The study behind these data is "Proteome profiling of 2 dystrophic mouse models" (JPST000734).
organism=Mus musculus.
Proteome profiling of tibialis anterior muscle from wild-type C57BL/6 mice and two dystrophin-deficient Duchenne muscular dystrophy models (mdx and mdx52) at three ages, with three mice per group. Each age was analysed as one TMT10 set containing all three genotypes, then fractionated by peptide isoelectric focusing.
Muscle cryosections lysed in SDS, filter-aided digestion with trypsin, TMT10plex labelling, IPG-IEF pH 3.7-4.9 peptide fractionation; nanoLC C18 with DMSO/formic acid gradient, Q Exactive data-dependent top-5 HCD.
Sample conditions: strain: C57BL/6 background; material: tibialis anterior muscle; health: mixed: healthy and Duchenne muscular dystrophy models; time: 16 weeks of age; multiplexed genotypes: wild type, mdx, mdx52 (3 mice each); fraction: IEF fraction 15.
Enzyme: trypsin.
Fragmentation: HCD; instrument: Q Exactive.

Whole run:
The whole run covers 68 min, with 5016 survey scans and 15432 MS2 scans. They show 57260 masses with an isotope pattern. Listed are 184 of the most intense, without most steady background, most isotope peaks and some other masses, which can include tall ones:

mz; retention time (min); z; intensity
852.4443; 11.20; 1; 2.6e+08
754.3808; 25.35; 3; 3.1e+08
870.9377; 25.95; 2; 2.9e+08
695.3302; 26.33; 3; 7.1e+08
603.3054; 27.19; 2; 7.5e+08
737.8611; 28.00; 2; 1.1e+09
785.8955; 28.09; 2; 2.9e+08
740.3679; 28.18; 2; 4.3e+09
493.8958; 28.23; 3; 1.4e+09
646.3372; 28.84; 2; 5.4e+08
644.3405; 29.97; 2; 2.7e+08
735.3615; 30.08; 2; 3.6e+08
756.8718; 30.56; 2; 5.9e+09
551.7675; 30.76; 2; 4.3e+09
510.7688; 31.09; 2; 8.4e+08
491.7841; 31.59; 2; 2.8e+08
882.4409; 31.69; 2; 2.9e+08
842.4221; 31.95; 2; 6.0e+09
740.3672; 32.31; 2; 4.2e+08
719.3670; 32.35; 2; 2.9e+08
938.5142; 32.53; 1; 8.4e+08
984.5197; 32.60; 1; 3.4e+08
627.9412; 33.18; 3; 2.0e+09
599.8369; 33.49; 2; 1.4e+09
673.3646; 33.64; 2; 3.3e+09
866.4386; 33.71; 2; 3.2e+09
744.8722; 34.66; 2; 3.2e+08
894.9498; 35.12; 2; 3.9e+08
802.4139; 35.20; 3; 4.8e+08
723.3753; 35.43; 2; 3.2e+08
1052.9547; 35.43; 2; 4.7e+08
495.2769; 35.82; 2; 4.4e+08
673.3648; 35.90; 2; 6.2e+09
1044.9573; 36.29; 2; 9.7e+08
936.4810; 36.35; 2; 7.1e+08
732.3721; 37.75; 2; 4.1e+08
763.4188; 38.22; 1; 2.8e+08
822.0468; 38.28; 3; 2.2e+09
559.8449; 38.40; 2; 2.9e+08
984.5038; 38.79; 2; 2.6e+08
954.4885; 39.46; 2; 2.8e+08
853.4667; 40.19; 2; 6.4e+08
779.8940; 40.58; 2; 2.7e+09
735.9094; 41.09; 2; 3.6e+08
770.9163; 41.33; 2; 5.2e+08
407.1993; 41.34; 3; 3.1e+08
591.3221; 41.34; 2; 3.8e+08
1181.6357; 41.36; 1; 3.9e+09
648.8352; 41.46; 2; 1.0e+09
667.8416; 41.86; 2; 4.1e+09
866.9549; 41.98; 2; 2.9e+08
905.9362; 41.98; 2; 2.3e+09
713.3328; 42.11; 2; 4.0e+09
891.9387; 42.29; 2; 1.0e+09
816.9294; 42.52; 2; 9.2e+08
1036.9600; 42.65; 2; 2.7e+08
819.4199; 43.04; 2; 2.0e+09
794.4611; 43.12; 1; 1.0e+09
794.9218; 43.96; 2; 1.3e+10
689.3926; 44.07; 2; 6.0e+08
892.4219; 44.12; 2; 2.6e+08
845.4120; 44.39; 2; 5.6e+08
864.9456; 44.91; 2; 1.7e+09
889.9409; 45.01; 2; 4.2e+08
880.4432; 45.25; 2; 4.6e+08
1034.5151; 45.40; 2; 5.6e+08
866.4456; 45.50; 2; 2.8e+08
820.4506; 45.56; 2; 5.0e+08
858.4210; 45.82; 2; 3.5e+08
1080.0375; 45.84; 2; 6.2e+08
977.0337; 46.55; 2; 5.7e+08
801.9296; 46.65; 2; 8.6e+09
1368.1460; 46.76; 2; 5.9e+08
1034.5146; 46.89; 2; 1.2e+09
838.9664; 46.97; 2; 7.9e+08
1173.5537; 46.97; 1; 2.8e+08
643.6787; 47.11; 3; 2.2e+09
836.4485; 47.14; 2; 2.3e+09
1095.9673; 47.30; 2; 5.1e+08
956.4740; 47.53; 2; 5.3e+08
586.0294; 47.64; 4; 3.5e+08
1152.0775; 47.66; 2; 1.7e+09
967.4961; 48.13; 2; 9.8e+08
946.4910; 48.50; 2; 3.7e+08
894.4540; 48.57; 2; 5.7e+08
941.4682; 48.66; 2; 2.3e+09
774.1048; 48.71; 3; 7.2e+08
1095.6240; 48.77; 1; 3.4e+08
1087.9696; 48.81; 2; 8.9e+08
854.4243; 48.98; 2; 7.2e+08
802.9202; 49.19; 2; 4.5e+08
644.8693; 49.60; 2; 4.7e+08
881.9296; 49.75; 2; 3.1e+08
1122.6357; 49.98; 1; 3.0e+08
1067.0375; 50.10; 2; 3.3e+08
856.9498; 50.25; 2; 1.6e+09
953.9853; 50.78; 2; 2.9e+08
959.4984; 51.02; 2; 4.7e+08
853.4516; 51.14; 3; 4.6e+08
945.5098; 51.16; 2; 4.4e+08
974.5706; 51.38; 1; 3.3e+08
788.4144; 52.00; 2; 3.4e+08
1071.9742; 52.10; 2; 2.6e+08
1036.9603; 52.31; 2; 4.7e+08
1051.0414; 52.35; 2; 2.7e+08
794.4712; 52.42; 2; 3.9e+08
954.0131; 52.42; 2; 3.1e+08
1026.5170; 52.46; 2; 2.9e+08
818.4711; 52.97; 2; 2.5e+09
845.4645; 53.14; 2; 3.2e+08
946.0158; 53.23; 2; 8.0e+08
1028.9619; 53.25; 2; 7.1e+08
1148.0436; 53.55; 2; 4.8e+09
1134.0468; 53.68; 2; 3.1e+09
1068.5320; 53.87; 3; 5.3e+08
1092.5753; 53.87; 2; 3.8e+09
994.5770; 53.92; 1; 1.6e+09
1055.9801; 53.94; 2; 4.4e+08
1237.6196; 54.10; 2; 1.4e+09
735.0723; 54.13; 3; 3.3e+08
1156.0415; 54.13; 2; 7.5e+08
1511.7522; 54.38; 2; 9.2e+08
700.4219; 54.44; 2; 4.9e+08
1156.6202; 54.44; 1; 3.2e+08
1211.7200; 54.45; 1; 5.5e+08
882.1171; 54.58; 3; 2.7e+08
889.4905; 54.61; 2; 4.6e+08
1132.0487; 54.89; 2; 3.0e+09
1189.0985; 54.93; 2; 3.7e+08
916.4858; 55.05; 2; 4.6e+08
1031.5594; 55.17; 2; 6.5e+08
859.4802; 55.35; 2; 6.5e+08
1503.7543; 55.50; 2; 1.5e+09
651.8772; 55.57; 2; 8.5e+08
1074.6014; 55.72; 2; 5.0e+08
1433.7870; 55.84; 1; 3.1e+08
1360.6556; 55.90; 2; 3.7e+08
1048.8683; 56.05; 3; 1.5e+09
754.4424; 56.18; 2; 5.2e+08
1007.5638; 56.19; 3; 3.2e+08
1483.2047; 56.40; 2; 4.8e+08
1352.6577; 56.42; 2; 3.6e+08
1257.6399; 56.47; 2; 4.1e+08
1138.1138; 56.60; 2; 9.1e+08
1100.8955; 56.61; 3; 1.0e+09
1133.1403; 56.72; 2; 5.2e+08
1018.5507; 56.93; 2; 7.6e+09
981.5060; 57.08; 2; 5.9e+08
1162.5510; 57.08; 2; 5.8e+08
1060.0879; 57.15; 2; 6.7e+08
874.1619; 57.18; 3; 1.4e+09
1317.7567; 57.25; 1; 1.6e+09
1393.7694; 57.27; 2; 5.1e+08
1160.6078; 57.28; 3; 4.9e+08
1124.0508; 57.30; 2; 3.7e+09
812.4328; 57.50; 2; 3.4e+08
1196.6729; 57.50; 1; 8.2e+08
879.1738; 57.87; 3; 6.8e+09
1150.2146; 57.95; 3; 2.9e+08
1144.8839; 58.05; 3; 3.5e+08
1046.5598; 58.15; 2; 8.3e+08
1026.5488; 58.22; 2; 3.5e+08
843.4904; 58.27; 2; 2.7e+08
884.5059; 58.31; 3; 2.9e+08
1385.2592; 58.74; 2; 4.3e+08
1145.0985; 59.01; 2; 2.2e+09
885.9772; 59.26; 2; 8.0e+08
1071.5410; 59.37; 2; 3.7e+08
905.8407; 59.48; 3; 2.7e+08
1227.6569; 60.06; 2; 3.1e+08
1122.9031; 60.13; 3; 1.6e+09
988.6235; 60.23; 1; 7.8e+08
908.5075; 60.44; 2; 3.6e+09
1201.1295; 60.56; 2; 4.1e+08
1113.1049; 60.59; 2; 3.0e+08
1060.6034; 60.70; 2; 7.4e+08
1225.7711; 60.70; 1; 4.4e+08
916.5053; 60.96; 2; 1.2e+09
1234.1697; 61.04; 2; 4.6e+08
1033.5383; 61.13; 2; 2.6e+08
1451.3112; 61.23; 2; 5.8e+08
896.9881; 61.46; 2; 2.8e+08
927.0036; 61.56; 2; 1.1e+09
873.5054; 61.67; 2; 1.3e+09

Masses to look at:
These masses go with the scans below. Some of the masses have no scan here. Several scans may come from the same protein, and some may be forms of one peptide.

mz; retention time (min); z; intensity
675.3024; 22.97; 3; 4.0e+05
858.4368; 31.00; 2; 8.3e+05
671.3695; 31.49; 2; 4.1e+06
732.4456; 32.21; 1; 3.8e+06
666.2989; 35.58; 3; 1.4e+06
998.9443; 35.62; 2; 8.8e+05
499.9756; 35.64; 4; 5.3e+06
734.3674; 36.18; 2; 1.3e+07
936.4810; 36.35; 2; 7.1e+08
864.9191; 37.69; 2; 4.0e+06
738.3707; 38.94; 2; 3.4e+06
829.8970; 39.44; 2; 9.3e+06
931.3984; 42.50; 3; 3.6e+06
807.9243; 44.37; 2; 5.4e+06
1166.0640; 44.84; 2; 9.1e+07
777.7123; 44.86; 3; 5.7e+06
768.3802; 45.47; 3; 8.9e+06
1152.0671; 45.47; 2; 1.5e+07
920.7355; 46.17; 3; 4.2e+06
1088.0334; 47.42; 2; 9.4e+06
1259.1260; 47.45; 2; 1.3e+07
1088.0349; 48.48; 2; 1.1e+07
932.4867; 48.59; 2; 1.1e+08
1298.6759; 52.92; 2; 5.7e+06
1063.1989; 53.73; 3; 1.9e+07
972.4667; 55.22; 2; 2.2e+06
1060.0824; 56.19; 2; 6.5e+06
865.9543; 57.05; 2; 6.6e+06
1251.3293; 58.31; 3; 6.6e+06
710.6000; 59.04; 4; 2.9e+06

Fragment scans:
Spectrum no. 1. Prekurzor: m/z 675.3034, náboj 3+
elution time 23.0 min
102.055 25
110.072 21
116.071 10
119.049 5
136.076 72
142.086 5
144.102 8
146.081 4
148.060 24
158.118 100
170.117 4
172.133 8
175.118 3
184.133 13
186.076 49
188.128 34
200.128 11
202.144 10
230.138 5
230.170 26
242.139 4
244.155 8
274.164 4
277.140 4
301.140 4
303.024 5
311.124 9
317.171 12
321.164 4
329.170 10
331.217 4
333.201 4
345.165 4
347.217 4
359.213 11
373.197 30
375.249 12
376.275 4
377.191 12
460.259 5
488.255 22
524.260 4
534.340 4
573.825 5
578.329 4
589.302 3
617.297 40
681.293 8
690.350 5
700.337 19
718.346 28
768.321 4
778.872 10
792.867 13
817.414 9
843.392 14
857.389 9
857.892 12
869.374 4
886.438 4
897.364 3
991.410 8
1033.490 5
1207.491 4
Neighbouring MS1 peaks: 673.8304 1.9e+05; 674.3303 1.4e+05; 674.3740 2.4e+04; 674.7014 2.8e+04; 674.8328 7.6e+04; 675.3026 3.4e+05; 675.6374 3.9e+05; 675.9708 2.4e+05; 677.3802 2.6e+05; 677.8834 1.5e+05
Candidate sequences:
* [TMT6plex]-EEETVSEHREEEYE 99%
Explained peaks: 136.08: imm(Y) | 617.30: b3 | 718.35: b4 | 230.17: tag ion | 102.06: imm(E) | 148.06: y1 | 488.26: b2 | 110.07: imm(H) | 700.34: b4-H2O | 792.87: b11^2 | 857.89: b12^2+i | 359.21: b1 | 857.39: b12^2 | 311.12: y2 | 817.41: b5 | 991.41: y7 | 460.26: a2 | 1033.49: b7 | 690.35: a4 | 1207.49: y9 | 886.44: b6-H2O | 331.22: a1 | 589.30: a3

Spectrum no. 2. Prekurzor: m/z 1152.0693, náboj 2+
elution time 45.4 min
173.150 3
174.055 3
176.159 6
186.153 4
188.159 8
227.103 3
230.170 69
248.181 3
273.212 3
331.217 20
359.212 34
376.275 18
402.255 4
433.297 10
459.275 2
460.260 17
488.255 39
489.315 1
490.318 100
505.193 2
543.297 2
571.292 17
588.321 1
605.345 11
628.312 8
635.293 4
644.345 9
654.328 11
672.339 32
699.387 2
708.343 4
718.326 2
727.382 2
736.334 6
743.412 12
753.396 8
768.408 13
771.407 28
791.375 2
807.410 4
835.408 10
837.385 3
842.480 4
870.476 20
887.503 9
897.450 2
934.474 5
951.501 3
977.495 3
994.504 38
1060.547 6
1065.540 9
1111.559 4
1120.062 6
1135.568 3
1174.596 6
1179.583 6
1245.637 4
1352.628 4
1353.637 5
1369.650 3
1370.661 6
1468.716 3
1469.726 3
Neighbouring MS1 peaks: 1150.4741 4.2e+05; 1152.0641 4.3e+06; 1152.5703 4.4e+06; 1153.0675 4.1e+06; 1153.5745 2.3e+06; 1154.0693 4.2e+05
Candidate sequences:
* [TMT6plex]-EEM[Oxidation]TVVW[Trp->Kynurenin]NAPEYDGGK[TMT6plex] 90%
Explained peaks: 490.32: y3 | 230.17: tag ion | 488.26: b2 | 994.50: y7 | 359.21: b1 | 672.34: b4-CH4SO | 771.41: b5-CH4SO | 870.48: b6-CH4SO | 331.22: a1 | 376.28: y1 | 460.26: a2 | 571.29: b3-CH4SO | 768.41: y5 | 605.35: y4 | 433.30: y2 | 835.41: b5 | 1065.54: y8 | 1120.06: p-CH4SO^2 | 736.33: b4 | 1179.58: y9 | 1060.55: b7-CH4SO | 1174.60: b8-CH4SO | 934.47: b6 | 1353.64: y10-NH3+i | 635.29: b3 | 1352.63: y10-NH3 | 807.41: a5 | 1245.64: b9-CH4SO | 708.34: a4 | 1469.73: y11+i | 1369.65: y10 | 1468.72: y11 | 227.10: int(PE) | 718.33: b4-H2O | 897.45: y6 | 505.19: int(PEYD) | 588.32: y4-NH3

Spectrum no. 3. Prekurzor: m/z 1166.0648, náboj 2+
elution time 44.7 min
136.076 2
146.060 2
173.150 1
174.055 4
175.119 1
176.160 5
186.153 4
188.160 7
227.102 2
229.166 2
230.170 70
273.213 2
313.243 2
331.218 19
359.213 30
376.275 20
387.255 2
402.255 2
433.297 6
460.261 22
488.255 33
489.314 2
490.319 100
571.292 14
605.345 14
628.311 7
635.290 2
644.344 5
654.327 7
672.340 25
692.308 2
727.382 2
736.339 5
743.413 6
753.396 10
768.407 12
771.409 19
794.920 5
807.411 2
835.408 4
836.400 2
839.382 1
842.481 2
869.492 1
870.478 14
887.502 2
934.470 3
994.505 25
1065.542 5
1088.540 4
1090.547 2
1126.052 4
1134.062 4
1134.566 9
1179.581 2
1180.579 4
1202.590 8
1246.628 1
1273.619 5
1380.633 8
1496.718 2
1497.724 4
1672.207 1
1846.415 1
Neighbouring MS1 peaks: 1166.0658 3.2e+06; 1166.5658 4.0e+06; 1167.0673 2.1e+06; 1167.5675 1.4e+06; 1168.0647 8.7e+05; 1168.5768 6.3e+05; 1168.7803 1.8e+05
Compared with scan 2, this peptide measures about 27.99 Da heavier. Recurring here: scan 2's y1, y2, y3, y4, y5, y7, y8 and y9. Moved by the same mass: that scan's y11 to 1496.72.
Candidate sequences:
* [TMT6plex]-EEM[Oxidation]TVVW[Dioxidation]NAPEYDGGK[TMT6plex] 90%
Explained peaks: 490.32: y3 | 230.17: tag ion | 488.26: b2 | 359.21: b1 | 672.34: b4-CH4SO | 994.51: y7 | 460.26: a2 | 376.28: y1 | 331.22: a1 | 771.41: b5-CH4SO | 605.35: y4 | 870.48: b6-CH4SO | 571.29: b3-CH4SO | 768.41: y5 | 1134.57: p-CH4SO^2+i | 1202.59: b8-CH4SO | 1380.63: y10-NH3 | 433.30: y2 | 1065.54: y8 | 736.34: b4 | 1273.62: b9-CH4SO | 1088.54: b7-CH4SO | 835.41: b5 | 1134.06: p-CH4SO^2 | 934.47: b6 | 635.29: b3 | 227.10: int(PE) | 1179.58: y9 | 1496.72: y11 | 136.08: imm(Y) | 807.41: a5

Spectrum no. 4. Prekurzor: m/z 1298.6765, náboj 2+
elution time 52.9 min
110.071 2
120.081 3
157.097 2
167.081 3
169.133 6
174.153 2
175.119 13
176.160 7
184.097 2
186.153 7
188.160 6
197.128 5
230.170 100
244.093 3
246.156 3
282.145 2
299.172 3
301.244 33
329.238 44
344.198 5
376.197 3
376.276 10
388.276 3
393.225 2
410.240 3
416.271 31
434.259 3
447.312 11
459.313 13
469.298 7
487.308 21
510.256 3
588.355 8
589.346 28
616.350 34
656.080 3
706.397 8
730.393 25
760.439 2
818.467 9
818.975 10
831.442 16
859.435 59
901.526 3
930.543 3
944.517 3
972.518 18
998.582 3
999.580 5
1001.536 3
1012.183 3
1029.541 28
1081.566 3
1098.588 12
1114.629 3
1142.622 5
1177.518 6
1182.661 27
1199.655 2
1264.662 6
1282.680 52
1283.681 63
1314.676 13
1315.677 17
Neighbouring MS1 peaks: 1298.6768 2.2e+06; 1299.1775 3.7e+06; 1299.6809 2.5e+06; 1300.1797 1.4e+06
Candidate sequences:
* [TMT6plex]-VSAENEIGIGDPSPPSK[Succinyl]PVFAR 85%
Explained peaks: 230.17: tag ion | 1283.68: y11+i | 859.44: b6 | 1282.68: y11 | 329.24: b1 | 616.35: b4 | 301.24: a1 | 416.27: b2 | 1029.54: b8 | 589.35: y5 | 730.39: b5 | 487.31: b3 | 972.52: b7 | 1315.68: b11+i | 831.44: a6 | 175.12: y1 | 1314.68: b11 | 459.31: a3 | 1098.59: y9 | 588.36: a4 | 469.30: b3-H2O | 1264.66: y11-H2O | 169.13: int(PV-CO) | 344.20: int(PVF) | 1142.62: b9 | 197.13: int(PV) | 510.26: int(PPSK[Succinyl]) | 246.16: y2 | 244.09: int(EN) | 1114.63: a9 | 376.20: y3-NH3 | 1081.57: y9-NH3 | 1001.54: y8 | 120.08: imm(F) | 388.28: a2 | 393.23: y3 | 1199.66: b10 | 282.15: int(PSP)

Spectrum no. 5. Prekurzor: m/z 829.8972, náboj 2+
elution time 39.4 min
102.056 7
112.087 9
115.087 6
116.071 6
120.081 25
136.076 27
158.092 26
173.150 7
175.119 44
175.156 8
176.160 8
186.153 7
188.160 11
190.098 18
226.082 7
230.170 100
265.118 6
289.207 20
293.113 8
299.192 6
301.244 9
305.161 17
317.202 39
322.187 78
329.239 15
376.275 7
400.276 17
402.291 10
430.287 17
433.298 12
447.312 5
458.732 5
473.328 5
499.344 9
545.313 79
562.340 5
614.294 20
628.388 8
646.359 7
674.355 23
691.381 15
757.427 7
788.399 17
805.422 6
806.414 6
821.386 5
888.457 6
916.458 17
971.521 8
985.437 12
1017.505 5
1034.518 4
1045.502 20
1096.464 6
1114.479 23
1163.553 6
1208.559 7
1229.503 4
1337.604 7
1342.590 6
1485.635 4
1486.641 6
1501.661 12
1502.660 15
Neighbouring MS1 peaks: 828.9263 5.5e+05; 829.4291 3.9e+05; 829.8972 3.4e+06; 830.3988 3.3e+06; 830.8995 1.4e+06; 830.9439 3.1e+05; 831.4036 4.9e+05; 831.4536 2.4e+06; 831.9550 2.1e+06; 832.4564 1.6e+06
Candidate sequences:
* [TMT6plex]-SLDENQEYEFR 99%
Explained peaks: 230.17: tag ion | 545.31: b3 | 322.19: y2 | 175.12: y1 | 317.20: b1 | 136.08: imm(Y) | 158.09: y1-NH3 | 120.08: imm(F) | 674.36: b4 | 1114.48: y8 | 614.29: y4 | 289.21: a1 | 1045.50: b7 | 430.29: b2 | 916.46: b6 | 788.40: b5 | 305.16: y2-NH3 | 985.44: y7 | 402.29: a2 | 112.09: imm(R-NH3) | 293.11: int(EY) | 102.06: imm(E) | 1337.60: b9 | 646.36: a4 | 1208.56: b8 | 1342.59: y10 | 265.12: int(EY-CO) | 1096.46: y8-H2O | 888.46: a6 | 821.39: p-NH3^2 | 1017.51: a7 | 1229.50: y9

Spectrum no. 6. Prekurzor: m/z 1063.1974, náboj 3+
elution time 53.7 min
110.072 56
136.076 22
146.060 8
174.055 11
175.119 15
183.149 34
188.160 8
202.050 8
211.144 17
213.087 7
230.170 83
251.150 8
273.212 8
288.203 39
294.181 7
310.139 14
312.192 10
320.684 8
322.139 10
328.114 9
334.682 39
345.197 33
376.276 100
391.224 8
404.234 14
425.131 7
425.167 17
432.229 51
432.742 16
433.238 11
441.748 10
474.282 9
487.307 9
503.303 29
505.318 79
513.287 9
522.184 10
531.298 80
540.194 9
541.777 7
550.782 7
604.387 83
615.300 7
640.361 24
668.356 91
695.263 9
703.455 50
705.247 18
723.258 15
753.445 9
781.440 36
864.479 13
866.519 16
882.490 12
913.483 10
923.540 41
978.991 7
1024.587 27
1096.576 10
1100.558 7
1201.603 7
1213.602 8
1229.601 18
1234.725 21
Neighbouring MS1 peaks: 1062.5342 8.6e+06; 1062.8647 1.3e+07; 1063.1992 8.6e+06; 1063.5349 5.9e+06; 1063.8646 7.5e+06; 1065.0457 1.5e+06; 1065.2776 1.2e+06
Candidate sequences:
* [TMT6plex]-DSVHLTW[Oxidation]EPPDDDGGSPLTGYVVEK[TMT6plex] 70%
Explained peaks: 376.28: y1 | 668.36: b4 | 604.39: y3 | 230.17: tag ion | 531.30: b3 | 505.32: y2 | 110.07: imm(H) | 432.23: b2 | 703.46: y4 | 923.54: y6 | 334.68: b4^2 | 781.44: b5 | 183.15: int(PL-CO) | 345.20: b1 | 503.30: a3 | 1024.59: y7 | 640.36: a4 | 136.08: imm(Y) | 1234.73: y9 | 425.17: int(PPDD) | 211.14: int(PL) | 866.52: y5 | 432.74: b6-H2O^2 | 404.23: a2 | 310.14: int(PPD) | 864.48: b6-H2O | 882.49: b6 | 312.19: int(PLT) | 322.14: int(TGY) | 441.75: b6^2 | 513.29: b3-H2O | 487.31: y2-H2O | 328.11: int(PDD) | 753.45: a5 | 540.19: int(PPDDD) | 1213.60: b8 | 251.15: int(HL) | 391.22: b5^2 | 213.09: int(PD) | 978.99: y17-H2O^2 | 294.18: y3-NH3^2

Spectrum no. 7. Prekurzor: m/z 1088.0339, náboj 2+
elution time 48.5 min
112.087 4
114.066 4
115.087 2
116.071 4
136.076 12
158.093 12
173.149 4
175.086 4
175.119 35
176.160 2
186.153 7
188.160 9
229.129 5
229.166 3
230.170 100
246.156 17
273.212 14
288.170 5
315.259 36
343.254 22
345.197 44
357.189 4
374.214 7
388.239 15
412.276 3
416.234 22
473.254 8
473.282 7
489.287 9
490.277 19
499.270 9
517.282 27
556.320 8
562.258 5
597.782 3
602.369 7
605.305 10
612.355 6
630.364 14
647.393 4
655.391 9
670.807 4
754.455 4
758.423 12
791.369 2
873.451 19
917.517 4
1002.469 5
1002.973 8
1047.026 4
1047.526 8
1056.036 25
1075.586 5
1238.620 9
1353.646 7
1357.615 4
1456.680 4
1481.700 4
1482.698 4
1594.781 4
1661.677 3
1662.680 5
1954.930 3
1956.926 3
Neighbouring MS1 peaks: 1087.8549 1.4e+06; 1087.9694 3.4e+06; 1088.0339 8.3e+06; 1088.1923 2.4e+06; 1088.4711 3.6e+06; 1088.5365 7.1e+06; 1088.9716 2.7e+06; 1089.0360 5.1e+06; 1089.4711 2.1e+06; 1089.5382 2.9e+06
Candidate sequences:
* [TMT6plex]-DATLQDM[Dioxidation]GTYVVM[Oxidation]VGAAR 90%
Explained peaks: 230.17: tag ion | 345.20: b1 | 175.12: y1 | 517.28: b3 | 1056.04: p-CH4SO^2 | 416.23: b2 | 873.45: b6 | 246.16: y2 | 388.24: a2 | 630.36: b4 | 136.08: imm(Y) | 158.09: y1-NH3 | 758.42: b5 | 489.29: a3 | 1238.62: y12-CH4SO | 655.39: y7-CH4SO | 499.27: b3-H2O | 556.32: y6-CH4SO | 374.21: y4 | 473.28: y5 | 1353.65: y13-CH4SO | 602.37: a4 | 612.36: b4-H2O | 1075.59: y11-CH4SO | 229.13: y2-NH3 | 1594.78: y15-CH4SO | 1357.62: b10 | 112.09: imm(R-NH3) | 917.52: y9-CH4SO | 1482.70: y14-CH4SO+i | 754.46: y8-CH4SO | 357.19: y4-NH3 | 1456.68: b11 | 1481.70: y14-CH4SO

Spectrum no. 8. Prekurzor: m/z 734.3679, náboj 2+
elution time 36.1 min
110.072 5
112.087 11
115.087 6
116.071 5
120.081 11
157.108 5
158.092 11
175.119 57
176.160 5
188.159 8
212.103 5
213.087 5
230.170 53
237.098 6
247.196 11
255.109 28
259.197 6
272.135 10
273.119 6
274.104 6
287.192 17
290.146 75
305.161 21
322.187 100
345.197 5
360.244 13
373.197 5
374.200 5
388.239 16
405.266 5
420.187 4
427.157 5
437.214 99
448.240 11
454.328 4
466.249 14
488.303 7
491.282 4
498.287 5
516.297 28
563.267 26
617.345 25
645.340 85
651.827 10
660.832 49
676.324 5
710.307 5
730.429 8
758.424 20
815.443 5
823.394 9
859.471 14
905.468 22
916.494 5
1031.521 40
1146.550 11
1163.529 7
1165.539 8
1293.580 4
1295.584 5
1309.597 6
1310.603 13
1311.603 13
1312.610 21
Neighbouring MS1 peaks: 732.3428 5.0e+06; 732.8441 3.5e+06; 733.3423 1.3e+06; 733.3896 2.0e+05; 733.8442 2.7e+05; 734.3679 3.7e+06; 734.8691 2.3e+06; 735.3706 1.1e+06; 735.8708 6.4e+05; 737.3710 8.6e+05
Candidate sequences:
* [TMT6plex]-GTQEITGDDRF 99%
Explained peaks: 322.19: y2 | 437.21: y3 | 645.34: b4 | 230.17: tag ion | 1031.52: b8 | 516.30: b3 | 617.35: a4 | 305.16: y2-NH3 | 758.42: b5 | 287.19: b1 | 388.24: b2 | 859.47: b6 | 360.24: a2 | 120.08: imm(F) | 112.09: imm(R-NH3) | 1146.55: b9 | 272.14: int(DR) | 651.83: b10^2 | 823.39: y7 | 730.43: a5 | 488.30: a3 | 1163.53: y10-H2O | 259.20: a1 | 274.10: int(TGD) | 710.31: y6 | 916.49: b7 | 498.29: b3-H2O | 420.19: y3-NH3

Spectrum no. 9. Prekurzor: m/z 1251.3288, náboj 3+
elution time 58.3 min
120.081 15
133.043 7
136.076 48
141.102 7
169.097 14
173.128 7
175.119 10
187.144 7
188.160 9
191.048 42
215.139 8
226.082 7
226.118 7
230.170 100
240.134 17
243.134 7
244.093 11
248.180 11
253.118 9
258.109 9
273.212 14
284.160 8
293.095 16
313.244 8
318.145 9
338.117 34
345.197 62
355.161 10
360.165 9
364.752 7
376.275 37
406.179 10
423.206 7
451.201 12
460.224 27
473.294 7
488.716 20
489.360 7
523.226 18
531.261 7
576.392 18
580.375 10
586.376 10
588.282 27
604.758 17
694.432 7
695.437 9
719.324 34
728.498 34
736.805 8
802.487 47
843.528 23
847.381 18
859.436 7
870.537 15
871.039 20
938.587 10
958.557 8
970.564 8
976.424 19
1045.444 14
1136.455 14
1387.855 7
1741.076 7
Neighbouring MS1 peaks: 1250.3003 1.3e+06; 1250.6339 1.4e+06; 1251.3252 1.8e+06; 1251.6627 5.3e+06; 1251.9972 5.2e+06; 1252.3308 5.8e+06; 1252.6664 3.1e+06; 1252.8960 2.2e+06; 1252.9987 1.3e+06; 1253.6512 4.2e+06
Candidate sequences:
* [TMT6plex]-N[Deamidated]DAGMQEC[Carbamidomethyl]YATLSVLEPAAIVEK[TMT6plex]PESIK[TMT6plex] 99%
Explained peaks: 230.17: tag ion | 345.20: b1 | 136.08: imm(Y) | 802.49: y5 | 376.28: y1 | 719.32: b5 | 460.22: b2 | 588.28: b4 | 871.04: y12^2+i | 976.42: b7 | 847.38: b6 | 576.39: y3 | 240.13: int(PAA) | 870.54: y12^2 | 1136.46: b8 | 244.09: int(DAG) | 580.38: y6^2 | 586.38: int(VEK[TMT6plex]) | 694.43: y8^2 | 133.04: imm(C(cam)) | 531.26: b3 | 489.36: y2 | 1387.86: y8

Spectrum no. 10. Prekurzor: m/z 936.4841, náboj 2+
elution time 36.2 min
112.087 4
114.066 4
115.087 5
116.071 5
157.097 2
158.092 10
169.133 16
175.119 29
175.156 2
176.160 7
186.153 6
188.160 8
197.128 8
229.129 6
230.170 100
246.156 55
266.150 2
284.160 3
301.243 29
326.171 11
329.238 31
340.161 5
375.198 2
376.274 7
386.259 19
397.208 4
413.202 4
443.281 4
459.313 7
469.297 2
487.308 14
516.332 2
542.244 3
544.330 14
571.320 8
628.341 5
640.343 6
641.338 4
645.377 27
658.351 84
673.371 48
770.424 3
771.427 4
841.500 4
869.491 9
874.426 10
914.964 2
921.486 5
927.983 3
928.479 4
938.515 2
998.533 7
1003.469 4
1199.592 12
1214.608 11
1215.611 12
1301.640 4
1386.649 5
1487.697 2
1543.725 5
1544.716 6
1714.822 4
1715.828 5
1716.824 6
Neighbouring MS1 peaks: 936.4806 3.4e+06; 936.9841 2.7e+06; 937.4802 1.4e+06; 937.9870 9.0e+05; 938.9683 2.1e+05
Candidate sequences:
* [TMT6plex]-VGTGEPVETDSPVEAR 99%
Explained peaks: 230.17: tag ion | 658.35: y6 | 246.16: y2 | 673.37: b5 | 329.24: b1 | 175.12: y1 | 301.24: a1 | 645.38: a5 | 386.26: b2 | 169.13: int(PV-CO) | 487.31: b3 | 544.33: b4 | 1199.59: y11 | 1215.61: b10+i | 326.17: int(EPV) | 1214.61: b10 | 158.09: y1-NH3 | 874.43: y8 | 869.49: b7 | 197.13: int(PV) | 571.32: y5 | 459.31: a3 | 998.53: b8 | 640.34: y6-H2O | 229.13: y2-NH3 | 1544.72: y15+i | 1543.73: y15 | 397.21: int(PVEA) | 1003.47: y9 | 1301.64: b11 | 413.20: int(SPVE) | 112.09: imm(R-NH3) | 841.50: a7 | 770.42: b6 | 284.16: int(SPV) | 542.24: int(PVETD) | 375.20: y3 | 516.33: a4 | 266.15: int(SPV-H2O) | 469.30: b3-H2O

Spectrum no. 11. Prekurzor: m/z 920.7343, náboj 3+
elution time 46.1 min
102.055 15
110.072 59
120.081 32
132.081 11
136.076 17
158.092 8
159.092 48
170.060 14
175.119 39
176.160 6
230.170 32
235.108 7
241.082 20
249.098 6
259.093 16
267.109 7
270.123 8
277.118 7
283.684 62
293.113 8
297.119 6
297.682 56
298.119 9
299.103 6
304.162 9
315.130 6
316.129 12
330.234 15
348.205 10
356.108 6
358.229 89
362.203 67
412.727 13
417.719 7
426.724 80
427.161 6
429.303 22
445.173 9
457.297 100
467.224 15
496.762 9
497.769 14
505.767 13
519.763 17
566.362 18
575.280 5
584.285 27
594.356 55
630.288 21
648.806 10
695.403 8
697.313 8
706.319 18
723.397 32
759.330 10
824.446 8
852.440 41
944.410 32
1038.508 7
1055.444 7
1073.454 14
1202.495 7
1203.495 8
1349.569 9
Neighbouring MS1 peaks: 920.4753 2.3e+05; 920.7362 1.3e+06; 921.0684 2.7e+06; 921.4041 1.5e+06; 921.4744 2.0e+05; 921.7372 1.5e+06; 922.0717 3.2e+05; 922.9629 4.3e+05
Candidate sequences:
* [TMT6plex]-QVHEEWEEDFEEGQEYYER 99%
Explained peaks: 457.30: b2 | 358.23: b1 | 426.72: b5^2 | 362.20: b4^2 | 110.07: imm(H) | 297.68: b3^2 | 594.36: b3 | 159.09: imm(W) | 852.44: b5 | 175.12: y1 | 230.17: tag ion | 120.08: imm(F) | 944.41: y7 | 723.40: b4 | 584.29: b7^2 | 429.30: a2 | 630.29: y4 | 241.08: int(EE-H2O) | 706.32: b9^2 | 566.36: a3 | 519.76: b6^2 | 136.08: imm(Y) | 259.09: int(EE) | 330.23: a1 | 102.06: imm(E) | 467.22: y3 | 1073.45: y8 | 316.13: int(EW) | 648.81: b8^2 | 759.33: y5 | 298.12: int(EW-H2O) | 304.16: y2 | 445.17: int(EEW) | 1349.57: y10 | 824.45: a5 | 697.31: b9-H2O^2 | 293.11: int(EY) | 158.09: y1-NH3 | 695.40: a4 | 1203.50: y9+i | 417.72: b5-H2O^2 | 1055.44: y8-H2O | 267.11: int(HE) | 1202.50: y9 | 277.12: int(FE) | 297.12: int(EGQ-H2O) | 315.13: int(EGQ) | 249.10: int(HE-H2O) | 427.16: int(EEW-H2O) | 575.28: b7-H2O^2

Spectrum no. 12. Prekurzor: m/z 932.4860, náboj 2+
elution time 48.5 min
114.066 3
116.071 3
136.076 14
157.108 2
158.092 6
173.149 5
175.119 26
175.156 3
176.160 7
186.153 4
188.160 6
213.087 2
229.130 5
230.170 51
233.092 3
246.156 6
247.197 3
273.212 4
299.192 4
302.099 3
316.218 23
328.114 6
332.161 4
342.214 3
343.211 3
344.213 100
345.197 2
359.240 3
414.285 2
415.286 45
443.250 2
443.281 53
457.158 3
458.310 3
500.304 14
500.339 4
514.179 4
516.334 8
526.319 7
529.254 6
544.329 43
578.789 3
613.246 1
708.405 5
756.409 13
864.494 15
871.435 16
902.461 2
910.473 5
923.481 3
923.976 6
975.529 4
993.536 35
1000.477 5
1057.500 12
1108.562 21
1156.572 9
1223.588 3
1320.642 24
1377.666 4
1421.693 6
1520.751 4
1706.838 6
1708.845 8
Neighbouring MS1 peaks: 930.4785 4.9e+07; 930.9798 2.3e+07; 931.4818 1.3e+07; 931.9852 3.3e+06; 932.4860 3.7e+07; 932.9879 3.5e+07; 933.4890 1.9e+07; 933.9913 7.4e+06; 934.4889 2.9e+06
Candidate sequences:
* [TMT6plex]-NVTPDDEGVYSVIAR 99%
Explained peaks: 344.21: b1 | 443.28: b2 | 230.17: tag ion | 415.29: a2 | 544.33: b3 | 993.54: y9 | 175.12: y1 | 1320.64: y12 | 316.22: a1 | 1108.56: y10 | 871.44: b6 | 864.49: y8 | 136.08: imm(Y) | 756.41: b5 | 1057.50: b8 | 1156.57: b9 | 516.33: a3 | 526.32: b3-H2O | 923.98: p-NH3^2 | 328.11: int(PDD) | 1421.69: y13 | 158.09: y1-NH3 | 246.16: y2 | 708.41: y6 | 1000.48: b7 | 229.13: y2-NH3 | 514.18: int(PDDEG) | 1520.75: y14 | 975.53: y9-H2O | 458.31: y4 | 457.16: int(PDDE) | 923.48: p-H2O^2 | 359.24: y3 | 342.21: y3-NH3 | 302.10: int(DEG) | 1223.59: y11 | 213.09: int(PD) | 157.11: y1-H2O | 613.25: int(PDDEGV)

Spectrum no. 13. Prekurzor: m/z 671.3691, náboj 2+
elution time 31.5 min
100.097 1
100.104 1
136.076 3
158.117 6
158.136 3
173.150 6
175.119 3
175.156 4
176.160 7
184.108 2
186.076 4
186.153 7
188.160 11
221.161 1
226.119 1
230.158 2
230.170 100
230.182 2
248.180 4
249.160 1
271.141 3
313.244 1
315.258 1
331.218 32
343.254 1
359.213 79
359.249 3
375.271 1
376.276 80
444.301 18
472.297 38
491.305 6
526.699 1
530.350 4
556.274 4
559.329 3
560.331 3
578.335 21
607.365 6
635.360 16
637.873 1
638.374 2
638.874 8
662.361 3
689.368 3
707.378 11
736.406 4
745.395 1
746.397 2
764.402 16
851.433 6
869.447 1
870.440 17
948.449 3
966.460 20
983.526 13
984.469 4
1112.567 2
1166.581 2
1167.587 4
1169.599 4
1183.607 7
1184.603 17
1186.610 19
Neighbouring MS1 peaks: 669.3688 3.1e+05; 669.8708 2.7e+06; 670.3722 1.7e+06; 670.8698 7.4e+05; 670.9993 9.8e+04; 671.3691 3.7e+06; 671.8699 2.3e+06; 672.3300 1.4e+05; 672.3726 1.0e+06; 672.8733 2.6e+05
Candidate sequences:
* [TMT6plex]-EIYESDK[TMT6plex] 99%
Explained peaks: 230.17: tag ion | 376.28: y1 | 359.21: b1 | 472.30: b2 | 331.22: a1 | 578.34: y3 | 966.46: b6 | 444.30: a2 | 870.44: y5 | 764.40: b4 | 635.36: b3 | 983.53: y6 | 707.38: y4 | 851.43: b5 | 491.31: y2 | 607.37: a3 | 736.41: a4 | 136.08: imm(Y) | 689.37: y4-H2O | 359.25: y1-NH3 | 662.36: p-H2O^2 | 948.45: b6-H2O | 746.40: b4-H2O

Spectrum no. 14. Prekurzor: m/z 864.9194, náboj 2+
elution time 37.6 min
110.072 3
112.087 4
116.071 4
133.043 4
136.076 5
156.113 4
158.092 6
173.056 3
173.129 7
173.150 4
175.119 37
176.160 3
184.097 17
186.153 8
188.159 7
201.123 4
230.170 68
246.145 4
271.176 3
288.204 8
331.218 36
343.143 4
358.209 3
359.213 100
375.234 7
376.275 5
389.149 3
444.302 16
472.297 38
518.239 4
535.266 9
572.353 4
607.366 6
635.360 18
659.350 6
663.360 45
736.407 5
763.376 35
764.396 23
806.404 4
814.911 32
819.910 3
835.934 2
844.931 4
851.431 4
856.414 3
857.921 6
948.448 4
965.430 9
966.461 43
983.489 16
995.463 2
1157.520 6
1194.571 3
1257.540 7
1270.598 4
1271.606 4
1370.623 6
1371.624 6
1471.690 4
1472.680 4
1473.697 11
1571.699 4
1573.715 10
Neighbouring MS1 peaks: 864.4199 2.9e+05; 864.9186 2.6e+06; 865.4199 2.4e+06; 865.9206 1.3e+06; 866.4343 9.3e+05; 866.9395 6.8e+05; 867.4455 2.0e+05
Compared with scan 13, this peptide measures about 387.10 Da heavier. The peaks in common include scan 13's b1, b2, b3, b4, b5 and b6. Moved by the same mass: that scan's y1 to 763.38 (y5 here), y3 to 965.43 (y7 here), y5 to 1257.54 (y9 here), y6 to 1370.62 (y10 here).
Candidate sequences:
* [TMT6plex]-EIYESDK[Succinyl]C[Carbamidomethyl]SIR 90%
Explained peaks: 359.21: b1 | 230.17: tag ion | 966.46: b6 | 472.30: b2 | 175.12: y1 | 331.22: a1 | 763.38: y5 | 764.40: b4 | 635.36: b3 | 444.30: a2 | 965.43: y7 | 535.27: y4 | 288.20: y2 | 375.23: y3 | 173.13: int(SI-CO) | 1257.54: y9 | 1371.62: y10+i | 607.37: a3 | 1370.62: y10 | 158.09: y1-NH3 | 736.41: a4 | 136.08: imm(Y) | 948.45: b6-H2O | 112.09: imm(R-NH3) | 518.24: y4-NH3 | 201.12: int(SI) | 133.04: imm(C(cam)) | 851.43: b5 | 358.21: y3-NH3 | 856.41: p-NH3^2 | 271.18: y2-NH3 | 1194.57: b7 | 389.15: int(K[Succinyl]C[Carbamidomethyl])

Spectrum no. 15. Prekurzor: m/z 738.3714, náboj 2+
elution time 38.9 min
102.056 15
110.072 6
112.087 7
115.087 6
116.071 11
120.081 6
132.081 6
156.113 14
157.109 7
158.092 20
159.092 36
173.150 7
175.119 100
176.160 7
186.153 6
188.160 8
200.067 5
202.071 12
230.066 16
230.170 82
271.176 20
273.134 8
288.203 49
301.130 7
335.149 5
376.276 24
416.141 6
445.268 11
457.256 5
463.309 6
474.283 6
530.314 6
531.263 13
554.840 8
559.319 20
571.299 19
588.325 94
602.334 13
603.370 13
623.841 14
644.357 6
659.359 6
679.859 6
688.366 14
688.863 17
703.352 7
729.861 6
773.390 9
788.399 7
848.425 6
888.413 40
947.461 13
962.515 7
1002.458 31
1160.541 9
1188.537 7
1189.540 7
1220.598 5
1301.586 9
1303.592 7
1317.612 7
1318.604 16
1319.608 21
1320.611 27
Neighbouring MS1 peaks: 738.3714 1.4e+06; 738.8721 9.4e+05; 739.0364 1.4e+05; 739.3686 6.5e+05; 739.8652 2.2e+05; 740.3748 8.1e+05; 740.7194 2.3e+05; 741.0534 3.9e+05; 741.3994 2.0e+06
Candidate sequences:
* [TMT6plex]-EEGK[Succinyl]DNWIR 90%
Explained peaks: 175.12: y1 | 588.33: y4 | 230.17: tag ion | 288.20: y2 | 888.41: b5 | 159.09: imm(W) | 1002.46: b6 | 158.09: y1-NH3 | 271.18: y2-NH3 | 571.30: y4-NH3 | 102.06: imm(E) | 1160.54: a7 | 773.39: b4 | 273.13: int(NW-CO) | 157.11: y1-H2O | 1189.54: b7+i | 112.09: imm(R-NH3) | 1188.54: b7 | 301.13: int(NW) | 703.35: y5 | 729.86: p-NH3^2 | 474.28: y3 | 457.26: y3-NH3

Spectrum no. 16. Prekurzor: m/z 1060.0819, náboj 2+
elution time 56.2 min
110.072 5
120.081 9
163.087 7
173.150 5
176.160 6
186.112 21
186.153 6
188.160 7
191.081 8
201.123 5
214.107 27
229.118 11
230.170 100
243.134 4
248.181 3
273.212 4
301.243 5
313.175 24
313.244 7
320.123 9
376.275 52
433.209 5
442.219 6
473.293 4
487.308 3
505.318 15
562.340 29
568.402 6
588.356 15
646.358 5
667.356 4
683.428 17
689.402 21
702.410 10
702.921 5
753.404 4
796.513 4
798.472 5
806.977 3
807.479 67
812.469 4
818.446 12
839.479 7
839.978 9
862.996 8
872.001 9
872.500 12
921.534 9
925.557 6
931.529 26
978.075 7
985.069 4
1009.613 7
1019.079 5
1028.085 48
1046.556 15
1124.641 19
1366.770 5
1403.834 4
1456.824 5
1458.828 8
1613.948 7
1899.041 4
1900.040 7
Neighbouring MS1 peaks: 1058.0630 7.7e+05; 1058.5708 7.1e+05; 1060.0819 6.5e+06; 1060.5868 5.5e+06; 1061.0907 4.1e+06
Candidate sequences:
* [TMT6plex]-IVEPLK[Succinyl]DIETM[Oxidation]EK[TMT6plex] 40%
Explained peaks: 230.17: tag ion | 376.28: y1 | 1028.09: p-CH4SO^2 | 931.53: y6-CH4SO | 689.40: y4-CH4SO | 1124.64: b7 | 1046.56: y7-CH4SO | 588.36: y3-CH4SO | 505.32: y2 | 818.45: y5-CH4SO | 1009.61: b6 | 1366.77: b9 | 753.40: y4 | 487.31: y2-H2O

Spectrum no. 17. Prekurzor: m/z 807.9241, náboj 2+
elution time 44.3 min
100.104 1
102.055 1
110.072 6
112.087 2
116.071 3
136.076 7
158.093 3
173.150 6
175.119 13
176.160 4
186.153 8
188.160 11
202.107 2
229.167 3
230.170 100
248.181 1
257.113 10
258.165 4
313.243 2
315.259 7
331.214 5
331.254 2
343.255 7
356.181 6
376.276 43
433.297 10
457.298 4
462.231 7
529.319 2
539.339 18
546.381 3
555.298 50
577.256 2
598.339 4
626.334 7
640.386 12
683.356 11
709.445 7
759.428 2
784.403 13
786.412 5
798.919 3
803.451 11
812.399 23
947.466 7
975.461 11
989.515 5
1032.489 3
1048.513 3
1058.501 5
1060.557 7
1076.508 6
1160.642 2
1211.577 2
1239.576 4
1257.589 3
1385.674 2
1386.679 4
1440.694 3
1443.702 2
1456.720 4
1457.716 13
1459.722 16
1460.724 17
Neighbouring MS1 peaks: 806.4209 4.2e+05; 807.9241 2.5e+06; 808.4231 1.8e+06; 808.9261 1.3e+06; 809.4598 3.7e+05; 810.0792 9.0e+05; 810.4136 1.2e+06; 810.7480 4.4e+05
Candidate sequences:
* [TMT6plex]-LD[Dehydrated]DAGEYTYK[TMT6plex] 45%
* [TMT6plex]-LDD[Dehydrated]AGEYTYK[TMT6plex] 45%
Explained peaks (top candidate): 230.17: tag ion | 555.30: b3 | 376.28: y1 | 812.40: b6 | 539.34: y2 | 784.40: a6 | 640.39: y3 | 803.45: y4 | 683.36: b5 | 975.46: b7 | 136.08: imm(Y) | 1060.56: y7 | 343.26: b1 | 315.26: a1 | 947.47: a7 | 626.33: b4 | 1076.51: b8 | 989.52: y6 | 1058.50: b8-H2O | 1239.58: b9 | 598.34: a4 | 1048.51: a8 | 798.92: p-H2O^2 | 1211.58: a9 | 102.06: imm(E)

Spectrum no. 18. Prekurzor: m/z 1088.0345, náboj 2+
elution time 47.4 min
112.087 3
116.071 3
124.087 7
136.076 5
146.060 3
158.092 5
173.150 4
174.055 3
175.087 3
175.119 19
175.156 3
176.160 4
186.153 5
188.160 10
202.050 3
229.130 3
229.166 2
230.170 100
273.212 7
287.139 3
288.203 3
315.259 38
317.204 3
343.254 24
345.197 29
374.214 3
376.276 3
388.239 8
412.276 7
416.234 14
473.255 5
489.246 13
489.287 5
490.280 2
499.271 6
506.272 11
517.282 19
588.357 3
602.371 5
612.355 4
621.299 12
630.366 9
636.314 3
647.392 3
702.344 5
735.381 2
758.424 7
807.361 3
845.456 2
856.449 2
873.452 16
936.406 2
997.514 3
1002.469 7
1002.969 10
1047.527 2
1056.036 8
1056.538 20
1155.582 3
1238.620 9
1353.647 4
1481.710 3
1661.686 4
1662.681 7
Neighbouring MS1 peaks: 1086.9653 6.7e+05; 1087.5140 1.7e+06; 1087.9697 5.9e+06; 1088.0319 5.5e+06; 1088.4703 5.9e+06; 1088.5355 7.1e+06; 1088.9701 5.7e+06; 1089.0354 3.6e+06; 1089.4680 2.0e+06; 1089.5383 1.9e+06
The same precursor as scan 7. A modification may sit on another residue here, which would move the fragments between the two sites. The peaks in common include that scan's b1, b2, b3, b4, b5, b6, y1 and y4.
Candidate sequences:
* [TMT6plex]-DATLQDM[Oxidation]GTYVVM[Dioxidation]VGAAR 90%
Explained peaks: 230.17: tag ion | 345.20: b1 | 175.12: y1 | 517.28: b3 | 873.45: b6 | 416.23: b2 | 630.37: b4 | 1238.62: y12-CH4SO | 388.24: a2 | 1056.04: p-CH4SO^2 | 758.42: b5 | 1002.47: b7-H2O | 499.27: b3-H2O | 158.09: y1-NH3 | 136.08: imm(Y) | 489.29: a3 | 602.37: a4 | 612.36: b4-H2O | 1353.65: y13-CH4SO | 374.21: y4 | 229.13: y2-NH3 | 997.51: y9 | 636.31: y6 | 112.09: imm(R-NH3) | 1155.58: y11 | 317.20: a1 | 1481.71: y14-CH4SO | 845.46: a6 | 735.38: y7

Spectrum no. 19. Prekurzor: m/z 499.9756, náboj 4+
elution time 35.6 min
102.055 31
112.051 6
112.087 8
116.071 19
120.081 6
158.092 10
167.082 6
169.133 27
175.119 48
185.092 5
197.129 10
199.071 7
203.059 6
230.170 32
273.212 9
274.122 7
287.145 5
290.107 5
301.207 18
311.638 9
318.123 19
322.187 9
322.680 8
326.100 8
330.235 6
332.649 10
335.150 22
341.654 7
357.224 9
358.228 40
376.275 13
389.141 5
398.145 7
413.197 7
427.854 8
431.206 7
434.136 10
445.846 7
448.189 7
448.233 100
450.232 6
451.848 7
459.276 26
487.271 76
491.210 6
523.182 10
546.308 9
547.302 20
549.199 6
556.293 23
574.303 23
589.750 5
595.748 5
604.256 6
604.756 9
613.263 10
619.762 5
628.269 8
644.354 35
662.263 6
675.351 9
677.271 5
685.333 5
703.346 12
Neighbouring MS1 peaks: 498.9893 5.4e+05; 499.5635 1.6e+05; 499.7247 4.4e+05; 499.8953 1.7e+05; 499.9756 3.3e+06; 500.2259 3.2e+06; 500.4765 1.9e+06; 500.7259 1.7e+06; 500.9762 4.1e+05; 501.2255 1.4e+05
Candidate sequences:
* [TMT6plex]-AGESEPSEPSDPVLC[Carbamidomethyl]R, carrying a calcium ion in place of two protons (+37.947 Da) at an undetermined site 90%
Explained peaks: 448.23: y3 | 487.27: b3 | 175.12: y1 | 358.23: b2 | 644.35: y5 | 230.17: tag ion | 102.06: imm(E) | 169.13: int(PV-CO) | 459.28: a3 | 556.29: b4-H2O | 574.30: b4 | 335.15: y2 | 547.30: y4 | 318.12: y2-NH3 | 301.21: b1 | 703.35: b5 | 158.09: y1-NH3 | 197.13: int(PV) | 675.35: a5 | 273.21: a1 | 546.31: a4 | 112.09: imm(R-NH3) | 322.68: y5^2 | 274.12: int(LC[Carbamidomethyl]) | 431.21: y3-NH3 | 491.21: y8^2 | 167.08: int(PS-H2O) | 330.24: a2 | 185.09: int(PS) | 685.33: b5-H2O

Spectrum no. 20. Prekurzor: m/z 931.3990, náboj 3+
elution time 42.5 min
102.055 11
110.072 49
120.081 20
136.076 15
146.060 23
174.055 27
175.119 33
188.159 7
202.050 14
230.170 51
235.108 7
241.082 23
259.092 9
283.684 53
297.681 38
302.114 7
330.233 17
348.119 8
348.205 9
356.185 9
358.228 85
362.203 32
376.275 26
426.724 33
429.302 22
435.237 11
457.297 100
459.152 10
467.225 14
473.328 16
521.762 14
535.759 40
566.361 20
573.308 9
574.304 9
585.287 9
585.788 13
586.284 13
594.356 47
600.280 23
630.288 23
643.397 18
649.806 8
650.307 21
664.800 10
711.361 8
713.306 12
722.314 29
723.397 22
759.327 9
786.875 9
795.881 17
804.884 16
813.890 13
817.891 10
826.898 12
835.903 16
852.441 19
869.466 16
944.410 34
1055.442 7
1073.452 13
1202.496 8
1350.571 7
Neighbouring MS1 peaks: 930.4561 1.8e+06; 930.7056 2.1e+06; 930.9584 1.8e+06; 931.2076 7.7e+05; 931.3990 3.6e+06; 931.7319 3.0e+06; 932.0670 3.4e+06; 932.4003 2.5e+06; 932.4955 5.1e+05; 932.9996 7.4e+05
Relative to scan 11, this peptide measures about 31.99 Da heavier. Recurring here: scan 11's b5^2, y1, y3, y4, y5, y7, y8 and y9. Moved by the same mass, divided by the ion's charge: that scan's b6^2 to 535.76, b7^2 to 600.28, b8^2 to 664.80, b9^2 to 722.31.
Candidate sequences:
* [TMT6plex]-QVHEEW[Dioxidation]EEDFEEGQEYYER 90%
Explained peaks: 457.30: b2 | 358.23: b1 | 230.17: tag ion | 110.07: imm(H) | 594.36: b3 | 535.76: b6^2 | 297.68: b3^2 | 944.41: y7 | 175.12: y1 | 426.72: b5^2 | 362.20: b4^2 | 722.31: b9^2 | 600.28: b7^2 | 630.29: y4 | 241.08: int(EE-H2O) | 429.30: a2 | 723.40: b4 | 566.36: a3 | 120.08: imm(F) | 852.44: b5 | 330.23: a1 | 136.08: imm(Y) | 467.23: y3 | 1073.45: y8 | 713.31: b9-H2O^2 | 102.06: imm(E) | 664.80: b8^2 | 759.33: y5 | 259.09: int(EE) | 348.12: int(EW[Dioxidation]) | 1202.50: y9 | 1055.44: y8-H2O

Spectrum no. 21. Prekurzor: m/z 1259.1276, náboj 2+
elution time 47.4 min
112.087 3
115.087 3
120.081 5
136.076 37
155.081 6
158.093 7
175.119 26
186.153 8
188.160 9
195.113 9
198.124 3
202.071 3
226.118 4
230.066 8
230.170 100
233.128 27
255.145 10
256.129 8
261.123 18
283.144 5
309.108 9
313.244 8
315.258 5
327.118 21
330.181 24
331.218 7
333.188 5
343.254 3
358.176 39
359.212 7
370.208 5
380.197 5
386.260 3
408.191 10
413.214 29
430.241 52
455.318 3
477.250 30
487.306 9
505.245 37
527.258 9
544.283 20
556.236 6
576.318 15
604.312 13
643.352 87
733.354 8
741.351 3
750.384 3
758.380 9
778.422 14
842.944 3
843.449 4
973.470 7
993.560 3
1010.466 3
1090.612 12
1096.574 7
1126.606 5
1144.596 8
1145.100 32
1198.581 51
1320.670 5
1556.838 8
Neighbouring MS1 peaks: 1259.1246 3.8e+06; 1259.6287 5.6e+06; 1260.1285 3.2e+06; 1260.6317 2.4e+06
Candidate sequences:
* [TMT6plex]-EPPYFVEK[Succinyl]PQSQDVNPGTR 90%
Explained peaks: 230.17: tag ion | 643.35: y6 | 430.24: y4 | 1198.58: y11 | 358.18: int(PPY) | 505.25: int(PPYF) | 136.08: imm(Y) | 413.21: y4-NH3 | 175.12: y1 | 544.28: y5 | 604.31: int(PPYFV) | 408.19: int(PYF) | 758.38: y7 | 527.26: y5-NH3 | 733.35: int(PPYFVE) | 256.13: int(PGT) | 158.09: y1-NH3 | 331.22: a1 | 973.47: y9 | 359.21: b1 | 556.24: int(PQSQD) | 333.19: y3 | 120.08: imm(F) | 741.35: y7-NH3 | 112.09: imm(R-NH3)

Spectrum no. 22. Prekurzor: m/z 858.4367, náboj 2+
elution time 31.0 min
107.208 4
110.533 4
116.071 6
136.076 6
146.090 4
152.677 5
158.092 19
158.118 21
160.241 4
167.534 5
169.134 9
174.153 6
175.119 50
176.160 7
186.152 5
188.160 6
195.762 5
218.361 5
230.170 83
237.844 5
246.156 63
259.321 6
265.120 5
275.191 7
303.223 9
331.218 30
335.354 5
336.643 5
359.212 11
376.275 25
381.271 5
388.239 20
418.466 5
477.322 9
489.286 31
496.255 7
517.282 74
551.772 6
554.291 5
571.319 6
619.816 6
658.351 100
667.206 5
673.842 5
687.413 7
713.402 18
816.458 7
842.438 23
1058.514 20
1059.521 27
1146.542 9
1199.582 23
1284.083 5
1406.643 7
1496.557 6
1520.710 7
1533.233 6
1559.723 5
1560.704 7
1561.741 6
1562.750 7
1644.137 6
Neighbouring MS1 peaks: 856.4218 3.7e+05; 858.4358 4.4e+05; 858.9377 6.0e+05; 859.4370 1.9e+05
Against scan 10, this peptide measures about 156.09 Da lighter. Recurring here: scan 10's y1, y2, y5, y6 and y11. Shifted by that mass: that scan's b3 to 331.22 (b1 here), b4 to 388.24 (b2 here), b5 to 517.28 (b3 here), b7 to 713.40 (b5 here), b8 to 842.44 (b6 here).
Candidate sequences:
* [TMT6plex]-TGEPVETDSPVEAR 99%
Explained peaks: 658.35: y6 | 230.17: tag ion | 517.28: b3 | 246.16: y2 | 175.12: y1 | 489.29: a3 | 331.22: b1 | 1059.52: b8+i | 842.44: b6 | 1199.58: y11 | 388.24: b2 | 1058.51: b8 | 158.09: y1-NH3 | 713.40: b5 | 303.22: a1 | 571.32: y5 | 551.77: y10^2 | 554.29: y5-NH3

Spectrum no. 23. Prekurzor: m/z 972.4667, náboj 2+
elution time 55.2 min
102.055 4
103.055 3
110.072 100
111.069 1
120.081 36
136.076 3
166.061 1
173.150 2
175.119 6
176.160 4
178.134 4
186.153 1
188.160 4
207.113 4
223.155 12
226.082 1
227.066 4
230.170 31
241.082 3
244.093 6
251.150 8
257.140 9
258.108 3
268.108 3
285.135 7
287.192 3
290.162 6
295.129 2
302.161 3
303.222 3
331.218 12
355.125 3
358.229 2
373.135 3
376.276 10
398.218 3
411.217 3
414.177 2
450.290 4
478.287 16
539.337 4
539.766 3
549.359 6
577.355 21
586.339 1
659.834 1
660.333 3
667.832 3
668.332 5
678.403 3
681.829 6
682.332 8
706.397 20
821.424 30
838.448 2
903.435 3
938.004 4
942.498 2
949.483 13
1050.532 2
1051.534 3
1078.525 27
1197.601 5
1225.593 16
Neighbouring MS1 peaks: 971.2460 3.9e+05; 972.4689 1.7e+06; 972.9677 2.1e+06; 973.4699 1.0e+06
Candidate sequences:
* [TMT6plex]-TFVEDQEFHISSFE 99%
Explained peaks: 110.07: imm(H) | 120.08: imm(F) | 230.17: tag ion | 821.42: b5 | 1078.53: b7 | 577.36: b3 | 706.40: b4 | 478.29: b2 | 1225.59: b8 | 949.48: b6 | 223.16: int(HI-CO) | 331.22: b1 | 257.14: int(FH-CO) | 251.15: int(HI) | 682.33: b9^2+i | 285.14: int(FH) | 681.83: b9^2 | 244.09: int(DQ) | 549.36: a3 | 1197.60: a8 | 450.29: a2 | 102.06: imm(E) | 398.22: int(FHI) | 303.22: a1 | 355.13: int(EDQ-H2O) | 258.11: int(QE) | 373.14: int(EDQ) | 678.40: a4 | 295.13: y2 | 414.18: int(EFH) | 1050.53: a7

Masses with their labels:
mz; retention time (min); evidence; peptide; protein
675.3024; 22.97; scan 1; [TMT6plex]-EEETVSEHREEEYE; Ttn
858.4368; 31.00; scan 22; [TMT6plex]-TGEPVETDSPVEAR; Ttn
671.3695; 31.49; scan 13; [TMT6plex]-EIYESDK[TMT6plex]; Ttn
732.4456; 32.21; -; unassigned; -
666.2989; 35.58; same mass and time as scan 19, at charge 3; [TMT6plex]-AGESEPSEPSDPVLC[Carbamidomethyl]R plus a calcium ion in place of two protons (+37.947 Da), site not determined; Ttn
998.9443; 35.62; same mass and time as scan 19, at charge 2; [TMT6plex]-AGESEPSEPSDPVLC[Carbamidomethyl]R plus a calcium ion in place of two protons (+37.947 Da), site not determined; Ttn
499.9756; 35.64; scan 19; [TMT6plex]-AGESEPSEPSDPVLC[Carbamidomethyl]R and a calcium ion in place of two protons (+37.947 Da), position not fixed by the fragments; Ttn
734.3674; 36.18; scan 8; [TMT6plex]-GTQEITGDDRF; Ttn
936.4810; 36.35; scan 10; [TMT6plex]-VGTGEPVETDSPVEAR; Ttn
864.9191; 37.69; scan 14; [TMT6plex]-EIYESDK[Succinyl]C[Carbamidomethyl]SIR; Ttn
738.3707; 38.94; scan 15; [TMT6plex]-EEGK[Succinyl]DNWIR; Ttn
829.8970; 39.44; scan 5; [TMT6plex]-SLDENQEYEFR; Ttn
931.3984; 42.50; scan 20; [TMT6plex]-QVHEEW[Dioxidation]EEDFEEGQEYYER; Ttn
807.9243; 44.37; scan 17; [TMT6plex]-LD[Dehydrated]DAGEYTYK[TMT6plex] (site uncertain); Ttn
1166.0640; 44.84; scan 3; [TMT6plex]-EEM[Oxidation]TVVW[Dioxidation]NAPEYDGGK[TMT6plex]; Ttn
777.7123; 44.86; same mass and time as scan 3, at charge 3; [TMT6plex]-EEM[Oxidation]TVVW[Dioxidation]NAPEYDGGK[TMT6plex]; Ttn
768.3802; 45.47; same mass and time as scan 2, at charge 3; [TMT6plex]-EEM[Oxidation]TVVW[Trp->Kynurenin]NAPEYDGGK[TMT6plex]; Ttn
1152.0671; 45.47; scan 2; [TMT6plex]-EEM[Oxidation]TVVW[Trp->Kynurenin]NAPEYDGGK[TMT6plex]; Ttn
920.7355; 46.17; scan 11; [TMT6plex]-QVHEEWEEDFEEGQEYYER; Ttn
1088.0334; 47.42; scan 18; [TMT6plex]-DATLQDM[Oxidation]GTYVVM[Dioxidation]VGAAR; Ttn
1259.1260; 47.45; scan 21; [TMT6plex]-EPPYFVEK[Succinyl]PQSQDVNPGTR; Ttn
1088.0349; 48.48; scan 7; [TMT6plex]-DATLQDM[Dioxidation]GTYVVM[Oxidation]VGAAR; Ttn
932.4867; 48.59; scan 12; [TMT6plex]-NVTPDDEGVYSVIAR; Ttn
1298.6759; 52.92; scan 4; [TMT6plex]-VSAENEIGIGDPSPPSK[Succinyl]PVFAR; Ttn
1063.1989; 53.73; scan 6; [TMT6plex]-DSVHLTW[Oxidation]EPPDDDGGSPLTGYVVEK[TMT6plex] (uncertain); Ttn, if the peptide is right
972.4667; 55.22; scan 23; [TMT6plex]-TFVEDQEFHISSFE; Ttn
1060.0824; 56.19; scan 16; [TMT6plex]-IVEPLK[Succinyl]DIETM[Oxidation]EK[TMT6plex] (only a guess); Ttn, if the peptide is right
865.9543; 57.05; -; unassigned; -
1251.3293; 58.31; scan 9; [TMT6plex]-N[Deamidated]DAGMQEC[Carbamidomethyl]YATLSVLEPAAIVEK[TMT6plex]PESIK[TMT6plex]; Ttn
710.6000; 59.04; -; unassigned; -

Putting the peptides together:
- Scans 1, 2, 3, 4, 5, 7, 8, 9, 10, 11, 12, 13, 14, 15, 17, 18, 19, 20, 21, 22 and 23: 18 peptides of Titin (Ttn, A2ASS6). These scans cover residues 1240-1253, 2689-2698, 4383-4393, 5654-5672, 8457-8484, 9782-9796, 9998-10016, 10606-10619, 13664-13674, 14401-14418, 14959-14974, 15121-15129, 15852-15867, 18875-18896, 20199-20214 and 20355-20365 of its 35213 residues. Scans 6 and 16 may belong here too.